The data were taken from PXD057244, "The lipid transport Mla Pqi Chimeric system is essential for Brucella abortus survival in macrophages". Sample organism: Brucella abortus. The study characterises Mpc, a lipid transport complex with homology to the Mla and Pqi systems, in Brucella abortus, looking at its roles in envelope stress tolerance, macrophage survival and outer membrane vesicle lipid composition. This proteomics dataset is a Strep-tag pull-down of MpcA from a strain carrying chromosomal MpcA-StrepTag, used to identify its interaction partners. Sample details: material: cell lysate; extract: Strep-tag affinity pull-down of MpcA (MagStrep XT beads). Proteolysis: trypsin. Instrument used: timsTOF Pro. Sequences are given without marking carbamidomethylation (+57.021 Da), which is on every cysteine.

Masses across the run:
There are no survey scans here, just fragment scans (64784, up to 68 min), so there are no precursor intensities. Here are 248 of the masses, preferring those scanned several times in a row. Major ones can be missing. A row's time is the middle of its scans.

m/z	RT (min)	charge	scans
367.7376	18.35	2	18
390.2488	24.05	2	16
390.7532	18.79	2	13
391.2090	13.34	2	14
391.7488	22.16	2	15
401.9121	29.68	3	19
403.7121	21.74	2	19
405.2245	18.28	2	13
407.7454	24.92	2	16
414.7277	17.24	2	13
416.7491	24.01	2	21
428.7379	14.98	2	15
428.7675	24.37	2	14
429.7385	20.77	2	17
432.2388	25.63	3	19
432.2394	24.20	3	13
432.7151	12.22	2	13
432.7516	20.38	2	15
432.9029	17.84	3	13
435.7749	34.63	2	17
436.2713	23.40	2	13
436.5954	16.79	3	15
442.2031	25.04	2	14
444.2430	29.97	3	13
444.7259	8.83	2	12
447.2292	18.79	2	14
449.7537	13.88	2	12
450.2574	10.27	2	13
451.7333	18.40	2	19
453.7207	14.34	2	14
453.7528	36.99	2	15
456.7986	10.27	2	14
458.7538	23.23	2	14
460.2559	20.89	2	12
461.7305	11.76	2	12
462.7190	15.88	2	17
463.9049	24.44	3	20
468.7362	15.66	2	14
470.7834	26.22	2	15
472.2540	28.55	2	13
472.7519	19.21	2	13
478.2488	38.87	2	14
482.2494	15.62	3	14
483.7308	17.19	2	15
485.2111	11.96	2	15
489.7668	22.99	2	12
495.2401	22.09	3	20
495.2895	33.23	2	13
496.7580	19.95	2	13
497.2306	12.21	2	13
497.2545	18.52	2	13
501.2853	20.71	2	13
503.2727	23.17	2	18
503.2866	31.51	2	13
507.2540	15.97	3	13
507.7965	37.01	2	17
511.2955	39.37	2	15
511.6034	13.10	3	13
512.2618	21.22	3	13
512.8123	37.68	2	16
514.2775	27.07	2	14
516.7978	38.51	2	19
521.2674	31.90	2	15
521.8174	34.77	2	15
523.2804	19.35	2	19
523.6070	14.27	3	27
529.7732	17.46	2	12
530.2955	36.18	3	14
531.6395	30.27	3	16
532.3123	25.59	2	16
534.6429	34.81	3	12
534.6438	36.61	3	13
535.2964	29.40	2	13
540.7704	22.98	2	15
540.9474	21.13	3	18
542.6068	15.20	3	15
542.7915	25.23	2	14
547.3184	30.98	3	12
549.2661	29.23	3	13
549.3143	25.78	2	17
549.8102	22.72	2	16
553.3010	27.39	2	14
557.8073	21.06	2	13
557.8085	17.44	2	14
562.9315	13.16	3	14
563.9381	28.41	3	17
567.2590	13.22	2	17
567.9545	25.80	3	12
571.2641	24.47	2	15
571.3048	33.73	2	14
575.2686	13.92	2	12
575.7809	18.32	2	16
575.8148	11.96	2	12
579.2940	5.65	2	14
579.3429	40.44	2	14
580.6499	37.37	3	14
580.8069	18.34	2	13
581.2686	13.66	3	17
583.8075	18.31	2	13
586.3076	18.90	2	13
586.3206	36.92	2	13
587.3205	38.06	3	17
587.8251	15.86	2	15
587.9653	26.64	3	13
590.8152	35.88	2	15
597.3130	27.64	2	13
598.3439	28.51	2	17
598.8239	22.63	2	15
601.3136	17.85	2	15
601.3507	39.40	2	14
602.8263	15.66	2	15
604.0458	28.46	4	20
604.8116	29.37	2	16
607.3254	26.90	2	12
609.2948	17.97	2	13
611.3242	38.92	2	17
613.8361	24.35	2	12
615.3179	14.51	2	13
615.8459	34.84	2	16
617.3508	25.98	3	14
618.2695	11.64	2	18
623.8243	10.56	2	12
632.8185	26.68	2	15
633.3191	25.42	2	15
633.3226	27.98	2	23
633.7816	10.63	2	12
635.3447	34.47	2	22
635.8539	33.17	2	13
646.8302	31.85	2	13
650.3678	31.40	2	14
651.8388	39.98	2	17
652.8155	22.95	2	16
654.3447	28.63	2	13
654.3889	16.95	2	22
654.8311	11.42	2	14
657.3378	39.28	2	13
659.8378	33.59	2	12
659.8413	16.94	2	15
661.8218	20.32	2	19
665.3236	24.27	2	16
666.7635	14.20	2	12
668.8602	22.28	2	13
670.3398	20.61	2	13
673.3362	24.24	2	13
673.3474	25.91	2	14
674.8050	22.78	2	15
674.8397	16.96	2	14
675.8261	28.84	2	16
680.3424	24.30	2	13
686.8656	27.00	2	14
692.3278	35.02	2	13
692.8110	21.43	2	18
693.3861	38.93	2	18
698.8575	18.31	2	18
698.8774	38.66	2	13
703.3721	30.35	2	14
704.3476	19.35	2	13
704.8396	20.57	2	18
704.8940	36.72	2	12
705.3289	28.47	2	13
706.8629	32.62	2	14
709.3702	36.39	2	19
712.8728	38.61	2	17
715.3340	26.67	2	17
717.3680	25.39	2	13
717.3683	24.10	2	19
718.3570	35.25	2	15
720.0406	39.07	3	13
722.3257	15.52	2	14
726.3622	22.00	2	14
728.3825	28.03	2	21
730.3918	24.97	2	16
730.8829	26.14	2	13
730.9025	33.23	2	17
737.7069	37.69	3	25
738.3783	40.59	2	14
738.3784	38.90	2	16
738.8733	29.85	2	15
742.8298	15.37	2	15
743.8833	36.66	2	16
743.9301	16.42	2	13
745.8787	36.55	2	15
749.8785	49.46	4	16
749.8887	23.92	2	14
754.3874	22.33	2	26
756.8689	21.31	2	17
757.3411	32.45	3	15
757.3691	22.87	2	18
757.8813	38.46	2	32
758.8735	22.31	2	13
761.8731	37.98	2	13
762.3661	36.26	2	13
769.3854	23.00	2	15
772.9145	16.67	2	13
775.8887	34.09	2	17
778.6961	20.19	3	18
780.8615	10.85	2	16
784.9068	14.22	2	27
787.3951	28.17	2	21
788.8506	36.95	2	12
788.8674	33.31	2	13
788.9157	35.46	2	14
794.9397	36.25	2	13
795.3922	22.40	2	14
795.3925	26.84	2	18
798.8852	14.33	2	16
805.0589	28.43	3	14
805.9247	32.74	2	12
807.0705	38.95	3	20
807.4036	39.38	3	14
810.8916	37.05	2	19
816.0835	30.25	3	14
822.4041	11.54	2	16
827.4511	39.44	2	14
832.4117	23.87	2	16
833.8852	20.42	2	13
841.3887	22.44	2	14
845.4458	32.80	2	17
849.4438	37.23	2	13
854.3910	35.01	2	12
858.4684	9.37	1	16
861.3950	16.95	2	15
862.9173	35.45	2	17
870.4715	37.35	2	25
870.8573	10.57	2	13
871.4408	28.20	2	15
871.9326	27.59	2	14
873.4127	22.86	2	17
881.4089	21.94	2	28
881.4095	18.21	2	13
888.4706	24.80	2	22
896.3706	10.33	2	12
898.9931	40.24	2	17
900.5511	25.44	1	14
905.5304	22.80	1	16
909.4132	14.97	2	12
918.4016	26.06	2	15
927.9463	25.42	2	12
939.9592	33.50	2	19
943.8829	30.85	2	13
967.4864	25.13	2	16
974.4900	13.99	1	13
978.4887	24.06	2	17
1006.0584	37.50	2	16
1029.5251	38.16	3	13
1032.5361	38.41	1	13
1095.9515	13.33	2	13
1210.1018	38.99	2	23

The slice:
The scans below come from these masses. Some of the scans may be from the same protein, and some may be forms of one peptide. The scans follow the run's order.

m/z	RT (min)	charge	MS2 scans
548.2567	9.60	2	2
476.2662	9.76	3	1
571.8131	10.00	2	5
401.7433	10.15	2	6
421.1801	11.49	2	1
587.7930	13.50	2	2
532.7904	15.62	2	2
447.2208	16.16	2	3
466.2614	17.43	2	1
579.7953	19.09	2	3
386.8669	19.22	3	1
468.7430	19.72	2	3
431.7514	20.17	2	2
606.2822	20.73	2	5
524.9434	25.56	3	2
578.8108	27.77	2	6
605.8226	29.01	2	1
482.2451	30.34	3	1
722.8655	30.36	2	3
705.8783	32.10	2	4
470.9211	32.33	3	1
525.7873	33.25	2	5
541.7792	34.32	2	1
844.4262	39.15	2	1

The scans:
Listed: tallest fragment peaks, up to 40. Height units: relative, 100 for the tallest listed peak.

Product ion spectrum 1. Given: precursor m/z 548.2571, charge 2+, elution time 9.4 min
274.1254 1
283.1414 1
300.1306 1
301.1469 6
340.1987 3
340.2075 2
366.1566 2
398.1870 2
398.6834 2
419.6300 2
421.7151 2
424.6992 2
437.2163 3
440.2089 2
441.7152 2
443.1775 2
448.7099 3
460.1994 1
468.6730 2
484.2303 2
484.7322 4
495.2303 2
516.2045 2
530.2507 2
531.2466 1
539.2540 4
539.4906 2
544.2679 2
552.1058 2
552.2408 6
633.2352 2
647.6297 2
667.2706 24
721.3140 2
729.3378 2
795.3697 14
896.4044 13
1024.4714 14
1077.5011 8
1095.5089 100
Candidate sequences:
#1 AGATKDDFDR (secure, 99%)
Source protein: Glutathione reductase (gor, Q57DB7)
Assigned peaks:
283.1414  b4-H2O
301.1469  b4
398.1870  y6(2+)
437.2163  y3
448.7099  y7(2+)
484.2303  y8(2+)
539.2540  precursor-H2O(2+)
544.2679  b6
552.2408  y4
667.2706  y5
795.3697  y6
896.4044  y7
1024.4714  y9
1095.5089  precursor

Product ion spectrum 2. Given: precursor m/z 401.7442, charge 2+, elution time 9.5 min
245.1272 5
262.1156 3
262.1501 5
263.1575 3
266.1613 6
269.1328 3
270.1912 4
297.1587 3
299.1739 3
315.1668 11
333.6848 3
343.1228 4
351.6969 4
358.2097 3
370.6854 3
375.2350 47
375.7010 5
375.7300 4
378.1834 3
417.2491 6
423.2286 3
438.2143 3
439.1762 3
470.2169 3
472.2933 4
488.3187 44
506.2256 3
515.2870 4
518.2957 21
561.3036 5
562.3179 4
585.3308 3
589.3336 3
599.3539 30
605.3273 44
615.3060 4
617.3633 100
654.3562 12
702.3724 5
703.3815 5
Candidate sequences:
#1 GKEILSR (probable, 95%)
Source protein: Glutathione reductase (gor, Q57DB7)
Assigned peaks:
245.1272  y2-NH3
262.1501  y2
297.1587  b3-H2O
315.1668  b3
358.2097  y3-NH3
375.2350  y3
488.3187  y4
599.3539  y5-H2O
617.3633  y5

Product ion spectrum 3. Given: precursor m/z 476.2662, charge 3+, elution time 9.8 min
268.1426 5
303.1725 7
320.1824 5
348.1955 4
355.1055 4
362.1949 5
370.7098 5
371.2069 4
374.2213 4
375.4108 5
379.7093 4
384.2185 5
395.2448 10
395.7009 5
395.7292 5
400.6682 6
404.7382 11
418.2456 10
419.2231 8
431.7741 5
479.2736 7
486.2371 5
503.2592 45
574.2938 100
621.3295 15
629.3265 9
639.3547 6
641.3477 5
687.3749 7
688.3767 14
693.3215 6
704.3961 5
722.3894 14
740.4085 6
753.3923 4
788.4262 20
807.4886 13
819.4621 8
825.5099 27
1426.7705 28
Candidate sequences:
#1 QRKPETIAEAQR (secure, 99%)
Source protein: tRNA uridine 5-carboxymethylaminomethyl modification enzyme MnmG (mnmG, Q57AJ7)
Assigned peaks:
268.1426  b2-NH3
303.1725  y2
320.1824  b5(2+)
362.1949  b6-NH3(2+)
370.7098  b6(2+)
374.2213  y3
395.2448  b3-H2O
418.2456  b7-H2O(2+)
486.2371  y4-NH3
503.2592  y4
574.2938  y5
639.3547  b5
641.3477  y11-NH3(2+)
687.3749  y6
722.3894  b6-H2O
740.4085  b6
788.4262  y7
1426.7705  precursor

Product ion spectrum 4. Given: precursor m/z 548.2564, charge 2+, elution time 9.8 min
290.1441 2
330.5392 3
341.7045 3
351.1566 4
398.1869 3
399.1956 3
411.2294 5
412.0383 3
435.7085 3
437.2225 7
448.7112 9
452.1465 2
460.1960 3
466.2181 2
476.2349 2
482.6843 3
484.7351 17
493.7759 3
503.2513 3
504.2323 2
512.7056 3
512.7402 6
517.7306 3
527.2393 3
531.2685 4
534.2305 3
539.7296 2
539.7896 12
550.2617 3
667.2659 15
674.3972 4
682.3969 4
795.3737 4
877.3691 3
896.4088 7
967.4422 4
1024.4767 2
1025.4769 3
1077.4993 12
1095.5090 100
Same precursor as scan 1 and at about the same time. Recurring here: that scan's y3, y5, y6, y6(2+), y7, y7(2+) and y9.
Candidate sequences:
#1 AGATKDDFDR (secure, 99%)
Source protein: Glutathione reductase (gor, Q57DB7)
Assigned peaks:
290.1441  y2
398.1869  y6(2+)
411.2294  b5-H2O
437.2225  y3
448.7112  y7(2+)
504.2323  y9-NH3(2+)
512.7402  y9(2+)
527.2393  b6-NH3
534.2305  y4-H2O
667.2659  y5
795.3737  y6
896.4088  y7
967.4422  y8
1024.4767  y9
1025.4769  y9 13C
1095.5090  precursor

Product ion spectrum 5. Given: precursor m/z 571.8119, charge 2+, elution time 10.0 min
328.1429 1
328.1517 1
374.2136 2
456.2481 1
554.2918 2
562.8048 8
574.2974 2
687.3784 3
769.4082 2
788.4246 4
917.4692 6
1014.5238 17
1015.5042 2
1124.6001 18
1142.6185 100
Relative to scan 3, the neutral mass is about 284.17 Da lighter. Recurring here: that scan's y3, y5, y6 and y7. Moved by the same mass: scan 3's b6 to 456.2481 (b4 here).
Candidate sequences:
#1 KPETIAEAQR (secure, 99%)
Source protein: tRNA uridine 5-carboxymethylaminomethyl modification enzyme MnmG (mnmG, Q57AJ7)
Assigned peaks:
328.1517  int PET
374.2136  y3
456.2481  b4
562.8048  precursor-H2O(2+)
574.2974  y5
687.3784  y6
769.4082  b7
788.4246  y7
917.4692  y8
1014.5238  y9
1142.6185  precursor

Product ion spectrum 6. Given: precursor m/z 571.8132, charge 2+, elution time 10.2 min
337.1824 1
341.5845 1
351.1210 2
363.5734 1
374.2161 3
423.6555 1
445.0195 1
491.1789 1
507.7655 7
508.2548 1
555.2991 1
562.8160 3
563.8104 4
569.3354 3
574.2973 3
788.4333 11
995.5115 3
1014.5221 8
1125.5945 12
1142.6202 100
The same precursor as scan 5 and at about the same time. The peaks in common include scan 5's y3, y5, y7 and y9.
Candidate sequences:
#1 KPETIAEAQR (probable, 90%)
Source protein: tRNA uridine 5-carboxymethylaminomethyl modification enzyme MnmG (mnmG, Q57AJ7)
Assigned peaks:
337.1824  b3-H2O
374.2161  y3
507.7655  y9(2+)
562.8160  precursor-H2O(2+)
569.3354  b5
574.2973  y5
788.4333  y7
1014.5221  y9
1142.6202  precursor

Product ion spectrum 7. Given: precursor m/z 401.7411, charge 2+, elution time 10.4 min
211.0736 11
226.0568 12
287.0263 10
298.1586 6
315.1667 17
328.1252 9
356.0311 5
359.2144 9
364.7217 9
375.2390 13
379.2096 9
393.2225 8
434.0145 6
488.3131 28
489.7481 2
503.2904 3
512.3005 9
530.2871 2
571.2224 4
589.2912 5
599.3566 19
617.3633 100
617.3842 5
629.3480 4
Same precursor as scan 2. Shared peaks include that scan's b3, y3, y4 and y5.
Candidate sequences:
#1 GKEILSR (probable, 90%)
Source protein: Glutathione reductase (gor, Q57DB7)
Assigned peaks:
315.1667  b3
364.7217  y6-NH3(2+)
375.2390  y3
393.2225  precursor-NH3(2+)
488.3131  y4
599.3566  y5-H2O
617.3633  y5

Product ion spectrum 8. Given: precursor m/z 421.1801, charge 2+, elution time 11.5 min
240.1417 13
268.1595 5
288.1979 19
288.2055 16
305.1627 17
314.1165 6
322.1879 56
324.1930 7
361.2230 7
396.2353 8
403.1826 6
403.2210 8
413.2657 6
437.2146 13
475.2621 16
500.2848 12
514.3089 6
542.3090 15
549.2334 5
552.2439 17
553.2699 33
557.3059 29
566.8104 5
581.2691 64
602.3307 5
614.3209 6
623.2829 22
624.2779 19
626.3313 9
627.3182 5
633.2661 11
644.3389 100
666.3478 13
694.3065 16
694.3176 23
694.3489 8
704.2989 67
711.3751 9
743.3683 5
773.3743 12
Candidate sequences: unassigned

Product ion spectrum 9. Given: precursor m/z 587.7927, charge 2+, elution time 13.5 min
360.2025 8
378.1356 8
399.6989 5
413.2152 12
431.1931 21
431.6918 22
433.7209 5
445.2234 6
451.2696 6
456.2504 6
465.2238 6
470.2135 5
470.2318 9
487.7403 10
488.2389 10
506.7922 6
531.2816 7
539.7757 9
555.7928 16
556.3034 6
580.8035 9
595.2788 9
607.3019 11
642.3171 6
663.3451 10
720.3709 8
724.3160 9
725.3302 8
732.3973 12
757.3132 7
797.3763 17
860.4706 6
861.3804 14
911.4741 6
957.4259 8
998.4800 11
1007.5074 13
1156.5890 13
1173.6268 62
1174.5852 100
Candidate sequences:
#1 SLLHETM(ox)EAK (secure, 99%)
Source protein: Glutathione reductase (gor, Q57DB7)
Assigned peaks:
431.1931  y7(2+)
431.6918  y7(2+) 13C
451.2696  b4
470.2135  b8-H2O(2+)
487.7403  y8(2+)
488.2389  y8(2+) 13C
531.2816  y5-CH4SO
555.7928  precursor-CH4SO(2+)
595.2788  y5
663.3451  b6-H2O
724.3160  y6
797.3763  y7-CH4SO
861.3804  y7
957.4259  b8
1174.5852  precursor

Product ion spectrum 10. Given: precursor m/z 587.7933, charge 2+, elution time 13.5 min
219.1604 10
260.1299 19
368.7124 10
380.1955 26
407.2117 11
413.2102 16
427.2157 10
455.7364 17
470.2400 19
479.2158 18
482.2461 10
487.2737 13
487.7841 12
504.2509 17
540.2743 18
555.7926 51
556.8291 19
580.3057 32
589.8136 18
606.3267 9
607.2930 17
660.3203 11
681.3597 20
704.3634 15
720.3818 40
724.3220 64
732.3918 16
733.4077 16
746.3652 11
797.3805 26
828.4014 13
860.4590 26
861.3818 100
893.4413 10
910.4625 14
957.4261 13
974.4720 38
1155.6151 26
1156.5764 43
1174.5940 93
The same precursor as scan 9 and at about the same time. Shared peaks include scan 9's b8, y6 and y7.
Candidate sequences:
#1 SLLHETM(ox)EAK (secure, 99%)
Source protein: Glutathione reductase (gor, Q57DB7)
Assigned peaks:
380.1955  int LHE
479.2158  b8(2+)
555.7926  precursor-CH4SO(2+)
580.3057  b5
660.3203  y6-CH4SO
681.3597  b6
724.3220  y6
797.3805  y7-CH4SO
828.4014  b7
861.3818  y7
893.4413  b8-CH4SO
910.4625  y8-CH4SO
957.4261  b8
974.4720  y8

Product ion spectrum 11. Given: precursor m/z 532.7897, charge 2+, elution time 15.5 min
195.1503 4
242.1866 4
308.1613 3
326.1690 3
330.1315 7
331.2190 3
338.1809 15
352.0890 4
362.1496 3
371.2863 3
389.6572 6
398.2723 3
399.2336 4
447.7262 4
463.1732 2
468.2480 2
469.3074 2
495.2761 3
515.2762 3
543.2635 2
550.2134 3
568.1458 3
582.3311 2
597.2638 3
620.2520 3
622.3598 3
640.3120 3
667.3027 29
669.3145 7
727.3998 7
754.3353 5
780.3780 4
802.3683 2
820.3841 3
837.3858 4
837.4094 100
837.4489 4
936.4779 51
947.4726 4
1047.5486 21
Candidate sequences:
#1 KVGLAEEYR (secure, 99%)
Source protein: Glutathione reductase (gor, Q57DB7)
Assigned peaks:
338.1809  y2
398.2723  b4
469.3074  b5
667.3027  y5
727.3998  b7
780.3780  y6
820.3841  y7-NH3
837.4094  y7
936.4779  y8

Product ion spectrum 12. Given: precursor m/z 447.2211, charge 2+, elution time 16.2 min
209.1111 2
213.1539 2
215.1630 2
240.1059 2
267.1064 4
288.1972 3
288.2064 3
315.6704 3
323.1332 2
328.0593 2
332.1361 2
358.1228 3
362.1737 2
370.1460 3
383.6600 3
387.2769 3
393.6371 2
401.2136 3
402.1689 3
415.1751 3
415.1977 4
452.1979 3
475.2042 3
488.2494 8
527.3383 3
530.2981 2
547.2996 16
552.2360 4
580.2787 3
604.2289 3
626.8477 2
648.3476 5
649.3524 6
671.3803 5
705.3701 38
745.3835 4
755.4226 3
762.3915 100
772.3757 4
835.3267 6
Candidate sequences:
#1 MGGTCVIR (secure, 99%)
Source protein: Glutathione reductase (gor, Q57DB7)
Assigned peaks:
288.2064  y2
315.6704  y5-H2O(2+)
387.2769  y3
547.2996  y4
648.3476  y5
705.3701  y6
762.3915  y7

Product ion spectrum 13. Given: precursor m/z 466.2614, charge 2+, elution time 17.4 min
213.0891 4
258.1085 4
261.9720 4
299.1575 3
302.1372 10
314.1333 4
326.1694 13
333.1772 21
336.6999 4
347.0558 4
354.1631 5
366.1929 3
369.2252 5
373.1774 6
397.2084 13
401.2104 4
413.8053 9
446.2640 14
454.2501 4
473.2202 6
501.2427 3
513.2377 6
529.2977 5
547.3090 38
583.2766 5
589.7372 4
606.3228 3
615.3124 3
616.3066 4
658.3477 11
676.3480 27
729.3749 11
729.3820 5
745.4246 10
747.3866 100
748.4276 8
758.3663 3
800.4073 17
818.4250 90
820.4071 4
Candidate sequences:
#1 LAAETLEGK (secure, 99%)
Source protein: tRNA uridine 5-carboxymethylaminomethyl modification enzyme MnmG (mnmG, Q57AJ7)
Assigned peaks:
302.1372  int AET
333.1772  y3
446.2640  y4
529.2977  y5-H2O
547.3090  y5
658.3477  y6-H2O
676.3480  y6
729.3749  y7-H2O
747.3866  y7
800.4073  y8-H2O
818.4250  y8

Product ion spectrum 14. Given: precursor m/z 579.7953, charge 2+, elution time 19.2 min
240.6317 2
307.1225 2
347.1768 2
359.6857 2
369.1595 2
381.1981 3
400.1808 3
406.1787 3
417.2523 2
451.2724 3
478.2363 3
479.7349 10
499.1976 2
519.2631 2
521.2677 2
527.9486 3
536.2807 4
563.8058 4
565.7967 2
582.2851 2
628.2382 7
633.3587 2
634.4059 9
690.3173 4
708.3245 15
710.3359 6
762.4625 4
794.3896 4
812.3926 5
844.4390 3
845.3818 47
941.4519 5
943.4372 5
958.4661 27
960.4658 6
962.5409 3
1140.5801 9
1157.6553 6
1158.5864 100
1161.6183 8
Against scan 9, the neutral mass is about 15.99 Da lighter. Shared peaks include scan 9's b4. Moved by the same mass, divided by the ion's charge: that scan's b8 to 941.4519, y6 to 708.3245, y7 to 845.3818, y8(2+) to 479.7349.
Candidate sequences:
#1 SLLHETMEAK (secure, 99%)
Source protein: Glutathione reductase (gor, Q57DB7)
Assigned peaks:
451.2724  b4
478.2363  y4
479.7349  y8(2+)
499.1976  int HETM
536.2807  y9(2+)
690.3173  y6-H2O
708.3245  y6
794.3896  b7-H2O
812.3926  b7
845.3818  y7
941.4519  b8
958.4661  y8
1158.5864  precursor

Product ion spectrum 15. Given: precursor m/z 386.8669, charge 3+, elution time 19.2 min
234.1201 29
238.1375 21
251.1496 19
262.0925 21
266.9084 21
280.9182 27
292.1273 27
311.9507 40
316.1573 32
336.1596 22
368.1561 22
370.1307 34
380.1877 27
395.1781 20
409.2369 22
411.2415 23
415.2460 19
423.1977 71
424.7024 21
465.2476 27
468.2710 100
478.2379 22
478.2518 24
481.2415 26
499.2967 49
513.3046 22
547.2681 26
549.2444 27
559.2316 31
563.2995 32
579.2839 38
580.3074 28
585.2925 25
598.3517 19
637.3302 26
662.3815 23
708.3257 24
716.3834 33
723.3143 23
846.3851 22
Compared with scan 9, this peptide measures about 15.99 Da lighter. Moved by the same mass, divided by the ion's charge: that scan's y5 to 579.2839, y6 to 708.3257, y7(2+) to 423.1977.
Candidate sequences:
#1 SLLHETMEAK (probable, 90%)
Source protein: Glutathione reductase (gor, Q57DB7)
Assigned peaks:
423.1977  y7(2+)
478.2379  y4
579.2839  y5
580.3074  b5
708.3257  y6

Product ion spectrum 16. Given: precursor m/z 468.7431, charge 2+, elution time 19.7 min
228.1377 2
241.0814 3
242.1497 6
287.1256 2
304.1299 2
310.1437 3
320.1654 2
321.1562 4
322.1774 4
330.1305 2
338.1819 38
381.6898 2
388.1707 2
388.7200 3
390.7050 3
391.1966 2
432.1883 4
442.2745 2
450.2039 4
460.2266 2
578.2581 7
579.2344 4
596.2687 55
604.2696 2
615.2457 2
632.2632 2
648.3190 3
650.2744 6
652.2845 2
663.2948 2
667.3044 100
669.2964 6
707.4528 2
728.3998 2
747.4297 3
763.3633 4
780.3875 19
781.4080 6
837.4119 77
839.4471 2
Relative to scan 11, the neutral mass is about 128.09 Da lighter. Recurring here: scan 11's y2, y5, y6 and y7.
Candidate sequences:
#1 VGLAEEYR (secure, 99%)
Source protein: Glutathione reductase (gor, Q57DB7)
Assigned peaks:
242.1497  int GLA
321.1562  y2-NH3
330.1305  int AEE
338.1819  y2
381.6898  y6-H2O(2+)
450.2039  y3-NH3
460.2266  precursor-NH3(2+)
578.2581  y4-H2O
596.2687  y4
650.2744  y5-NH3
667.3044  y5
763.3633  y6-NH3
780.3875  y6
837.4119  y7

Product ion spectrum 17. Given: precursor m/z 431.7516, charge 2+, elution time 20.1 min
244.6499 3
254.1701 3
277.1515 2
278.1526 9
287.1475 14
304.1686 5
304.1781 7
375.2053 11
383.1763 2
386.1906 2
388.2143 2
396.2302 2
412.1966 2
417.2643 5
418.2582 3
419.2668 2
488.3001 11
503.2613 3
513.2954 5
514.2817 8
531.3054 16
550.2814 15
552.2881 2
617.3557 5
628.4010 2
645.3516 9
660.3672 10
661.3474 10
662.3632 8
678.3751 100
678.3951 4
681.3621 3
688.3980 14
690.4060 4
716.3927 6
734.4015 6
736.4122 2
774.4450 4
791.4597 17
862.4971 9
Candidate sequences:
#1 ALFRPMK (secure, 99%)
Source protein: Glutathione reductase (gor, Q57DB7)
Assigned peaks:
244.6499  b4(2+)
278.1526  y2
304.1781  int FR
375.2053  y3
396.2302  y6(2+)
488.3001  b4
513.2954  y4-H2O
514.2817  y4-NH3
531.3054  y4
661.3474  y5-NH3
678.3751  y5
688.3980  a6
716.3927  b6
791.4597  y6
862.4971  precursor

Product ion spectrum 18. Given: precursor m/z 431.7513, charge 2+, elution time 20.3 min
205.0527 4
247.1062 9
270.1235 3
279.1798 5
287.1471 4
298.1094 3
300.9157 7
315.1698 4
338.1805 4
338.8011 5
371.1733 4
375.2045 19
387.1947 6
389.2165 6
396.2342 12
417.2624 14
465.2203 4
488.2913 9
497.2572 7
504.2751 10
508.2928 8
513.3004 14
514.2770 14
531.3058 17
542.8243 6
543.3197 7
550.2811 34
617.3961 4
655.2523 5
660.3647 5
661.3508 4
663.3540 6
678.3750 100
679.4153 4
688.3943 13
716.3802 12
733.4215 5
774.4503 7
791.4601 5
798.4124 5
The same precursor as scan 17 and at about the same time. The peaks in common include scan 17's b4, b6, y3, y4, y5, y6 and y6(2+).
Candidate sequences:
#1 ALFRPMK (secure, 99%)
Source protein: Glutathione reductase (gor, Q57DB7)
Assigned peaks:
375.2045  y3
396.2342  y6(2+)
417.2624  int LFR
488.2913  b4
514.2770  y4-NH3
531.3058  y4
661.3508  y5-NH3
678.3750  y5
688.3943  a6
716.3802  b6
791.4601  y6

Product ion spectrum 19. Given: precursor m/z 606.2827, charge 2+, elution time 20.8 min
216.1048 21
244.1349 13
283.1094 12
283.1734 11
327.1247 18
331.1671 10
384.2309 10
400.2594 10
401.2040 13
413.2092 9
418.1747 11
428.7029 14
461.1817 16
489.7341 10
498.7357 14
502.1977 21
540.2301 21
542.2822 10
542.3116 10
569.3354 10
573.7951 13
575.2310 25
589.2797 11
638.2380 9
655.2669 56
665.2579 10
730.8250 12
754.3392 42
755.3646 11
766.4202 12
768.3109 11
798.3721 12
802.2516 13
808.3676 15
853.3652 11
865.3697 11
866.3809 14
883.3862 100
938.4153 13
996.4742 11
Candidate sequences:
#1 SGAIEVDDYSR (probable, 90%)
Source protein: Glutathione reductase (gor, Q57DB7)
Assigned peaks:
489.7341  y8-H2O(2+)
498.7357  y8(2+)
638.2380  y5-NH3
655.2669  y5
754.3392  y6
865.3697  y7-H2O
883.3862  y7
996.4742  y8

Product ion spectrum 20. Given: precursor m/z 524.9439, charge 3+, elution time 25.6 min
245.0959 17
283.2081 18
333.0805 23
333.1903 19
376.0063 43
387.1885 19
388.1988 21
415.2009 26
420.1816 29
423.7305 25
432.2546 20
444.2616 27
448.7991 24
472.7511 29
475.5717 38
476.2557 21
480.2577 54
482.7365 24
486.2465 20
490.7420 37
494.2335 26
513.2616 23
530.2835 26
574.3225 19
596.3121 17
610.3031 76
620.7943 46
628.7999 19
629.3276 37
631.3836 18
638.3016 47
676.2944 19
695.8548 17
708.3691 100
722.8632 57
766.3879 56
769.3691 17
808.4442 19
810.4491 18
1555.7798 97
Candidate sequences:
#1 KGLENSHVDIFASR (secure, 99%)
Source protein: Glutathione reductase (gor, Q57DB7)
Assigned peaks:
333.1903  y3
472.7511  y8(2+)
480.2577  y4
490.7420  b9(2+)
628.7999  y11-H2O(2+)
629.3276  b6
708.3691  y6
722.8632  y13(2+)
766.3879  b7

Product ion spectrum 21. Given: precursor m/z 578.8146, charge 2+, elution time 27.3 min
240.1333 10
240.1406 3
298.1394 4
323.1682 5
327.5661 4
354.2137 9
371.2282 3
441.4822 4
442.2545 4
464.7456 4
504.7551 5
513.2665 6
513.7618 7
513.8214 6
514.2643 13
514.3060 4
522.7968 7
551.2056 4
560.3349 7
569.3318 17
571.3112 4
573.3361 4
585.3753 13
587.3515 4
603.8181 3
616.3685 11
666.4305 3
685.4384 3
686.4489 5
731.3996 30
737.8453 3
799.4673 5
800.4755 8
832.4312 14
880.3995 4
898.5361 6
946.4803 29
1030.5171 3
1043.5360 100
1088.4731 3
Candidate sequences:
#1 IPNTDGLGLEK (secure, 99%)
Source protein: Glutathione reductase (gor, Q57DB7)
Assigned peaks:
371.2282  y3-H2O
464.7456  y9-H2O(2+)
513.2665  y10-H2O(2+)
513.7618  y10-NH3(2+)
616.3685  y6
731.3996  y7
832.4312  y8
946.4803  y9
1043.5360  y10
Apparently also in the isolation window: EKVDVTLPVR (2+, m/z 578.34): b5 571.3112, y5 585.3753, y7 799.4673, y8 898.5361

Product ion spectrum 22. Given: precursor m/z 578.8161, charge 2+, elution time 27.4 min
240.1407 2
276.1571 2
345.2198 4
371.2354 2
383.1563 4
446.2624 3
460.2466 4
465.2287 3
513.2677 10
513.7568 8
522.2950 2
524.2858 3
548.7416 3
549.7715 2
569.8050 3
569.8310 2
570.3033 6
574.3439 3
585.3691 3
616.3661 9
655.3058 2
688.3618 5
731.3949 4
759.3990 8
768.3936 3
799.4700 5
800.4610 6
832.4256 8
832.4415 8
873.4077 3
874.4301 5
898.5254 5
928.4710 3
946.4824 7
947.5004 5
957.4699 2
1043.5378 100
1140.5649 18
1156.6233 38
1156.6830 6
The same precursor as scan 21 and at about the same time. The peaks in common include scan 21's y6, y7, y8, y9 and y10.
Candidate sequences:
#1 IPNTDGLGLEK (secure, 99%)
Source protein: Glutathione reductase (gor, Q57DB7)
Assigned peaks:
276.1571  y2
446.2624  y4
465.2287  y9-NH3(2+)
513.2677  y10-H2O(2+)
513.7568  y10-NH3(2+)
569.8050  precursor-H2O(2+)
570.3033  precursor-NH3(2+)
616.3661  y6
731.3949  y7
768.3936  b8
832.4415  y8
928.4710  y9-H2O
946.4824  y9
1043.5378  y10
1156.6233  precursor

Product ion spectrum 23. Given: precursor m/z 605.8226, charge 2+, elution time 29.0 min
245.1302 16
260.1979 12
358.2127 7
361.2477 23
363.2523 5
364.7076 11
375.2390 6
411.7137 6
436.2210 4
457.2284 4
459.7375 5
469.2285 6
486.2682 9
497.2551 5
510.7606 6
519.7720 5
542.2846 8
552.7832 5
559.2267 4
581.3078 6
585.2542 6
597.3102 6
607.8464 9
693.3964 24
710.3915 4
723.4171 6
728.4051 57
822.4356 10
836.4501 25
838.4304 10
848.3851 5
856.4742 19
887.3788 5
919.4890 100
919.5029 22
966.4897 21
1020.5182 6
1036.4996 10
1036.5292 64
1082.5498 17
Candidate sequences:
#1 KYPELEIYR (probable, 90%)
Source protein: Glutathione reductase (gor, Q57DB7)
Assigned peaks:
411.7137  y6(2+)
469.2285  int PELE
597.3102  precursor-NH3(2+)
693.3964  y5
822.4356  y6
919.4890  y7
1036.5292  b8
1082.5498  y8

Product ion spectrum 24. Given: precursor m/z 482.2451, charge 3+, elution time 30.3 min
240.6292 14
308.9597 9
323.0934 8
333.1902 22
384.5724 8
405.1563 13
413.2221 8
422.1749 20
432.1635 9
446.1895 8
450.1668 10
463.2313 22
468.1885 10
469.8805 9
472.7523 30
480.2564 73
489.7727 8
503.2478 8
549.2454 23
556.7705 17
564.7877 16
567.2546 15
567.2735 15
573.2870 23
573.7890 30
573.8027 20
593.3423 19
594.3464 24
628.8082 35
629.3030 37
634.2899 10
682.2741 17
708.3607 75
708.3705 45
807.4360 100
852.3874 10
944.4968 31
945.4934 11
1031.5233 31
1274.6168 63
Relative to scan 20, the neutral mass is about 128.10 Da lighter. Shared peaks include scan 20's y3, y4, y6 and y8(2+).
Candidate sequences:
#1 GLENSHVDIFASR (secure, 99%)
Source protein: Glutathione reductase (gor, Q57DB7)
Assigned peaks:
240.6292  y4(2+)
333.1902  y3
463.2313  y4-NH3
468.1885  int ENSH
472.7523  y8(2+)
480.2564  y4
556.7705  b10(2+)
573.2870  y10(2+)
573.7890  y10(2+) 13C
593.3423  y5
628.8082  y11-H2O(2+)
629.3030  y11-NH3(2+)
708.3705  y6
807.4360  y7
852.3874  b8
944.4968  y8
945.4934  y8 13C
1031.5233  y9
1274.6168  y11

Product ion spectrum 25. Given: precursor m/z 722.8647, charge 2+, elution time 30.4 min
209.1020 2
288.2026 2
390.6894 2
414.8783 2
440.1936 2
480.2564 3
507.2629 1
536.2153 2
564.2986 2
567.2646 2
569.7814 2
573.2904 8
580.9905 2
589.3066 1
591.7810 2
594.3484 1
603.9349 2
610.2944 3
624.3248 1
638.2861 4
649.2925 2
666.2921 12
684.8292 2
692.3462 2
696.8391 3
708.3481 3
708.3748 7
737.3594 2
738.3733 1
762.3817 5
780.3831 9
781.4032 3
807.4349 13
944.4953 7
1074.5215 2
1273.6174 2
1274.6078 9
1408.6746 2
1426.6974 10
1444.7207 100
Same neutral mass as scan 24, at another charge and at about the same time. Recurring here: scan 24's y4, y6, y7, y8, y10(2+) and y11.
Candidate sequences:
#1 GLENSHVDIFASR (secure, 99%)
Source protein: Glutathione reductase (gor, Q57DB7)
Assigned peaks:
480.2564  y4
507.2629  y9-H2O(2+)
573.2904  y10(2+)
610.2944  a6
638.2861  b6
708.3748  y6
737.3594  b7
807.4349  y7
944.4953  y8
1274.6078  y11
1444.7207  precursor

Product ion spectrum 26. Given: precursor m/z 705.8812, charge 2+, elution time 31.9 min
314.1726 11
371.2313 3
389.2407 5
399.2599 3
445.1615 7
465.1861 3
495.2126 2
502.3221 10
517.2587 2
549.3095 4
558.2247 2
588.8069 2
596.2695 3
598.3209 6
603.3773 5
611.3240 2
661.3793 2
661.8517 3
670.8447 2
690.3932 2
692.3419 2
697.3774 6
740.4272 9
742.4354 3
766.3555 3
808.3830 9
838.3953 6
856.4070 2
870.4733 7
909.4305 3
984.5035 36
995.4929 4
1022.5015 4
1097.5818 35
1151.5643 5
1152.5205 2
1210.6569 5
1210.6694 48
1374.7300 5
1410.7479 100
Candidate sequences:
#1 AELIDEHTIELK (secure, 99%)
Source protein: Glutathione reductase (gor, Q57DB7)
Assigned peaks:
314.1726  b3
371.2313  y3-H2O
389.2407  y3
502.3221  y4
603.3773  y5
661.8517  y11-NH3(2+)
697.3774  precursor-NH3(2+)
740.4272  y6
808.3830  b7
909.4305  b8
984.5035  y8
1022.5015  b9
1097.5818  y9
1151.5643  b10
1210.6694  y10
1410.7479  precursor

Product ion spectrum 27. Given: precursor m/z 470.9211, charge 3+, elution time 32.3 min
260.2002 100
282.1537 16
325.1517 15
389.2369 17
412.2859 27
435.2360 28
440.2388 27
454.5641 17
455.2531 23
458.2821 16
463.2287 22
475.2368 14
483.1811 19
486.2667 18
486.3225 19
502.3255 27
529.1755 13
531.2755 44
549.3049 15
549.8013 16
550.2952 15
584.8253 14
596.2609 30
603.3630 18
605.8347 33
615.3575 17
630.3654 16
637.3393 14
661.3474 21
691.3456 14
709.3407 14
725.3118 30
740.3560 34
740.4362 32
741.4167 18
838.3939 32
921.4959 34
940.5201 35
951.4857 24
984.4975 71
The same neutral mass as scan 26, at another charge and at about the same time. Recurring here: scan 26's y3, y4, y5, y6 and y8.
Candidate sequences:
#1 AELIDEHTIELK (secure, 99%)
Source protein: Glutathione reductase (gor, Q57DB7)
Assigned peaks:
260.2002  y2
389.2369  y3
435.2360  y7(2+)
483.1811  int DEHT
502.3255  y4
549.3049  y9(2+)
549.8013  y9(2+) 13C
603.3630  y5
605.8347  y10(2+)
661.3474  y11-H2O(2+)
740.4362  y6
984.4975  y8

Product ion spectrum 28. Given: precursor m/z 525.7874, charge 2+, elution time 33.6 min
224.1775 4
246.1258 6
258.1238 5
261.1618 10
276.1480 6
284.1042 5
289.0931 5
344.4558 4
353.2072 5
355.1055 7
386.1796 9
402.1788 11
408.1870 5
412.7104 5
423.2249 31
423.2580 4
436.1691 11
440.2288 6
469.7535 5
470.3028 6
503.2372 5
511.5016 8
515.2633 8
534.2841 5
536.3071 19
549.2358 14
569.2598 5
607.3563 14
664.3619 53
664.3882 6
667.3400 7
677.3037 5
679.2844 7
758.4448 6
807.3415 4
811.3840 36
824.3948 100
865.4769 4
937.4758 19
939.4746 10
Candidate sequences:
#1 ILCGAIFEK (secure, 99%)
Source protein: Glutathione reductase (gor, Q57DB7)
Assigned peaks:
402.1788  int LCGA
412.7104  y7(2+)
423.2249  y3
515.2633  b5
536.3071  y4
607.3563  y5
664.3619  y6
824.3948  y7
937.4758  y8

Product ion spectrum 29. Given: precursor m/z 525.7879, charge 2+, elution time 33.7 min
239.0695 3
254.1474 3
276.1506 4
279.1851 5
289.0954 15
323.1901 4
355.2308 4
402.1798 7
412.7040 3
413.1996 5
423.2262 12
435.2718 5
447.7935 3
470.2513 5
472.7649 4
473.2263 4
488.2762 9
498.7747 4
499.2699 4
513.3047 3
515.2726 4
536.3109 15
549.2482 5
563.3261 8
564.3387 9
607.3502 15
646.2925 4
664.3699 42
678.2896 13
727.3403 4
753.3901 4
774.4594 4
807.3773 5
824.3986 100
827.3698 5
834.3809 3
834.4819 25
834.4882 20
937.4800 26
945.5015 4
The same precursor as scan 28 and at about the same time. Recurring here: that scan's b5, y3, y4, y5, y6, y7, y7(2+) and y8.
Candidate sequences:
#1 ILCGAIFEK (secure, 99%)
Source protein: Glutathione reductase (gor, Q57DB7)
Assigned peaks:
276.1506  y2
289.0954  int CGA
402.1798  int LCGA
412.7040  y7(2+)
423.2262  y3
515.2726  b5
536.3109  y4
607.3502  y5
664.3699  y6
807.3773  y7-NH3
824.3986  y7
937.4800  y8

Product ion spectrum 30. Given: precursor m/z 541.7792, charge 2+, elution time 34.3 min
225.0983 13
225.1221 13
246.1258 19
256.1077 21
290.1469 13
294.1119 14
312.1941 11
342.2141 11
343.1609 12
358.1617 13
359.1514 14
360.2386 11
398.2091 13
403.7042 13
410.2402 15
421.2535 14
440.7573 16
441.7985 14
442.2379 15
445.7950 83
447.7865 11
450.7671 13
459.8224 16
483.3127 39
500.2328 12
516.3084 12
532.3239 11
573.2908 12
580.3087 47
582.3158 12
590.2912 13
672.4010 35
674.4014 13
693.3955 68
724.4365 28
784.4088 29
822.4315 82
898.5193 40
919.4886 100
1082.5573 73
Relative to scan 23, the neutral mass is about 128.09 Da lighter. The peaks in common include that scan's y5, y6 and y7.
Candidate sequences:
#1 YPELEIYR (secure, 99%)
Source protein: Glutathione reductase (gor, Q57DB7)
Assigned peaks:
580.3087  y4
582.3158  int PELEI
693.3955  y5
822.4315  y6
919.4886  y7
1082.5573  precursor

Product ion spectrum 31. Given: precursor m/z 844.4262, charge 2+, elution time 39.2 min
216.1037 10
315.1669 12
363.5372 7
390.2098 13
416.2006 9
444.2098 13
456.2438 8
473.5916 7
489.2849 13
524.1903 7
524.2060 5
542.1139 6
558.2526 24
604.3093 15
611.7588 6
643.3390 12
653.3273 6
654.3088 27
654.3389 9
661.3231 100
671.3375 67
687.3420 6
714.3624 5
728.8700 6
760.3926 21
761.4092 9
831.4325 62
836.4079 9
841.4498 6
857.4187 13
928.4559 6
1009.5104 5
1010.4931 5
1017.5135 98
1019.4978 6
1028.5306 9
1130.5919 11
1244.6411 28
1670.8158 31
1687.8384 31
Candidate sequences:
#1 TNVENIWAVGDVTNR (secure, 99%)
Source protein: Glutathione reductase (gor, Q57DB7)
Assigned peaks:
315.1669  b3
390.2098  y3
444.2098  b4
456.2438  int VENI
489.2849  y4
558.2526  b5
604.3093  y5
643.3390  a6
653.3273  b6-H2O
654.3088  b6-NH3
661.3231  y6
671.3375  b6
687.3420  y12(2+)
760.3926  y7
831.4325  y8
857.4187  b7
928.4559  b8
1009.5104  b9-H2O
1010.4931  b9-NH3
1017.5135  y9
1130.5919  y10
1244.6411  y11
1687.8384  precursor

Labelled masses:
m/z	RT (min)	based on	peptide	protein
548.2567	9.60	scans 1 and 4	AGATKDDFDR	gor
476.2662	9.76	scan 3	QRKPETIAEAQR	mnmG
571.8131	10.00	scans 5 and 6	KPETIAEAQR	mnmG
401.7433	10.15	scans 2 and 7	GKEILSR	gor
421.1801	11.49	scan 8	unassigned	-
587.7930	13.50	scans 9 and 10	SLLHETM(ox)EAK	gor
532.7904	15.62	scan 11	KVGLAEEYR	gor
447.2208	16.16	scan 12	MGGTCVIR	gor
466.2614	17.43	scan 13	LAAETLEGK	mnmG
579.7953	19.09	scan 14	SLLHETMEAK	gor
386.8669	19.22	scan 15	SLLHETMEAK	gor
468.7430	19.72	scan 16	VGLAEEYR	gor
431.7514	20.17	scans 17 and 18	ALFRPMK	gor
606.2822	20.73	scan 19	SGAIEVDDYSR	gor
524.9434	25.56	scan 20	KGLENSHVDIFASR	gor
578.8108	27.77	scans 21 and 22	IPNTDGLGLEK	gor
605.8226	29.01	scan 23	KYPELEIYR	gor
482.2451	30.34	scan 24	GLENSHVDIFASR	gor
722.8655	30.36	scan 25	GLENSHVDIFASR	gor
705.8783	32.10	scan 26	AELIDEHTIELK	gor
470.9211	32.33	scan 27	AELIDEHTIELK	gor
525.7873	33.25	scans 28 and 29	ILCGAIFEK	gor
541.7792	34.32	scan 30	YPELEIYR	gor
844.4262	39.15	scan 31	TNVENIWAVGDVTNR	gor

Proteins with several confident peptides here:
- Scans 1, 2, 4, 7, 9, 10, 11, 12, 14, 15, 16, 17, 18, 19, 20, 21, 22, 23, 24, 25, 26, 27, 28, 29, 30 and 31: 16 peptides of Glutathione reductase (gor, Q57DB7). These scans cover residues 30-46, 101-126, 202-208, 215-224, 228-236, 267-277, 285-310, 364-379 and 425-434 of its 464 residues.
- Scans 3, 5, 6 and 13: 3 peptides of tRNA uridine 5-carboxymethylaminomethyl modification enzyme MnmG (mnmG, Q57AJ7). These scans cover residues 589-600 and 625-633 of its 636 residues.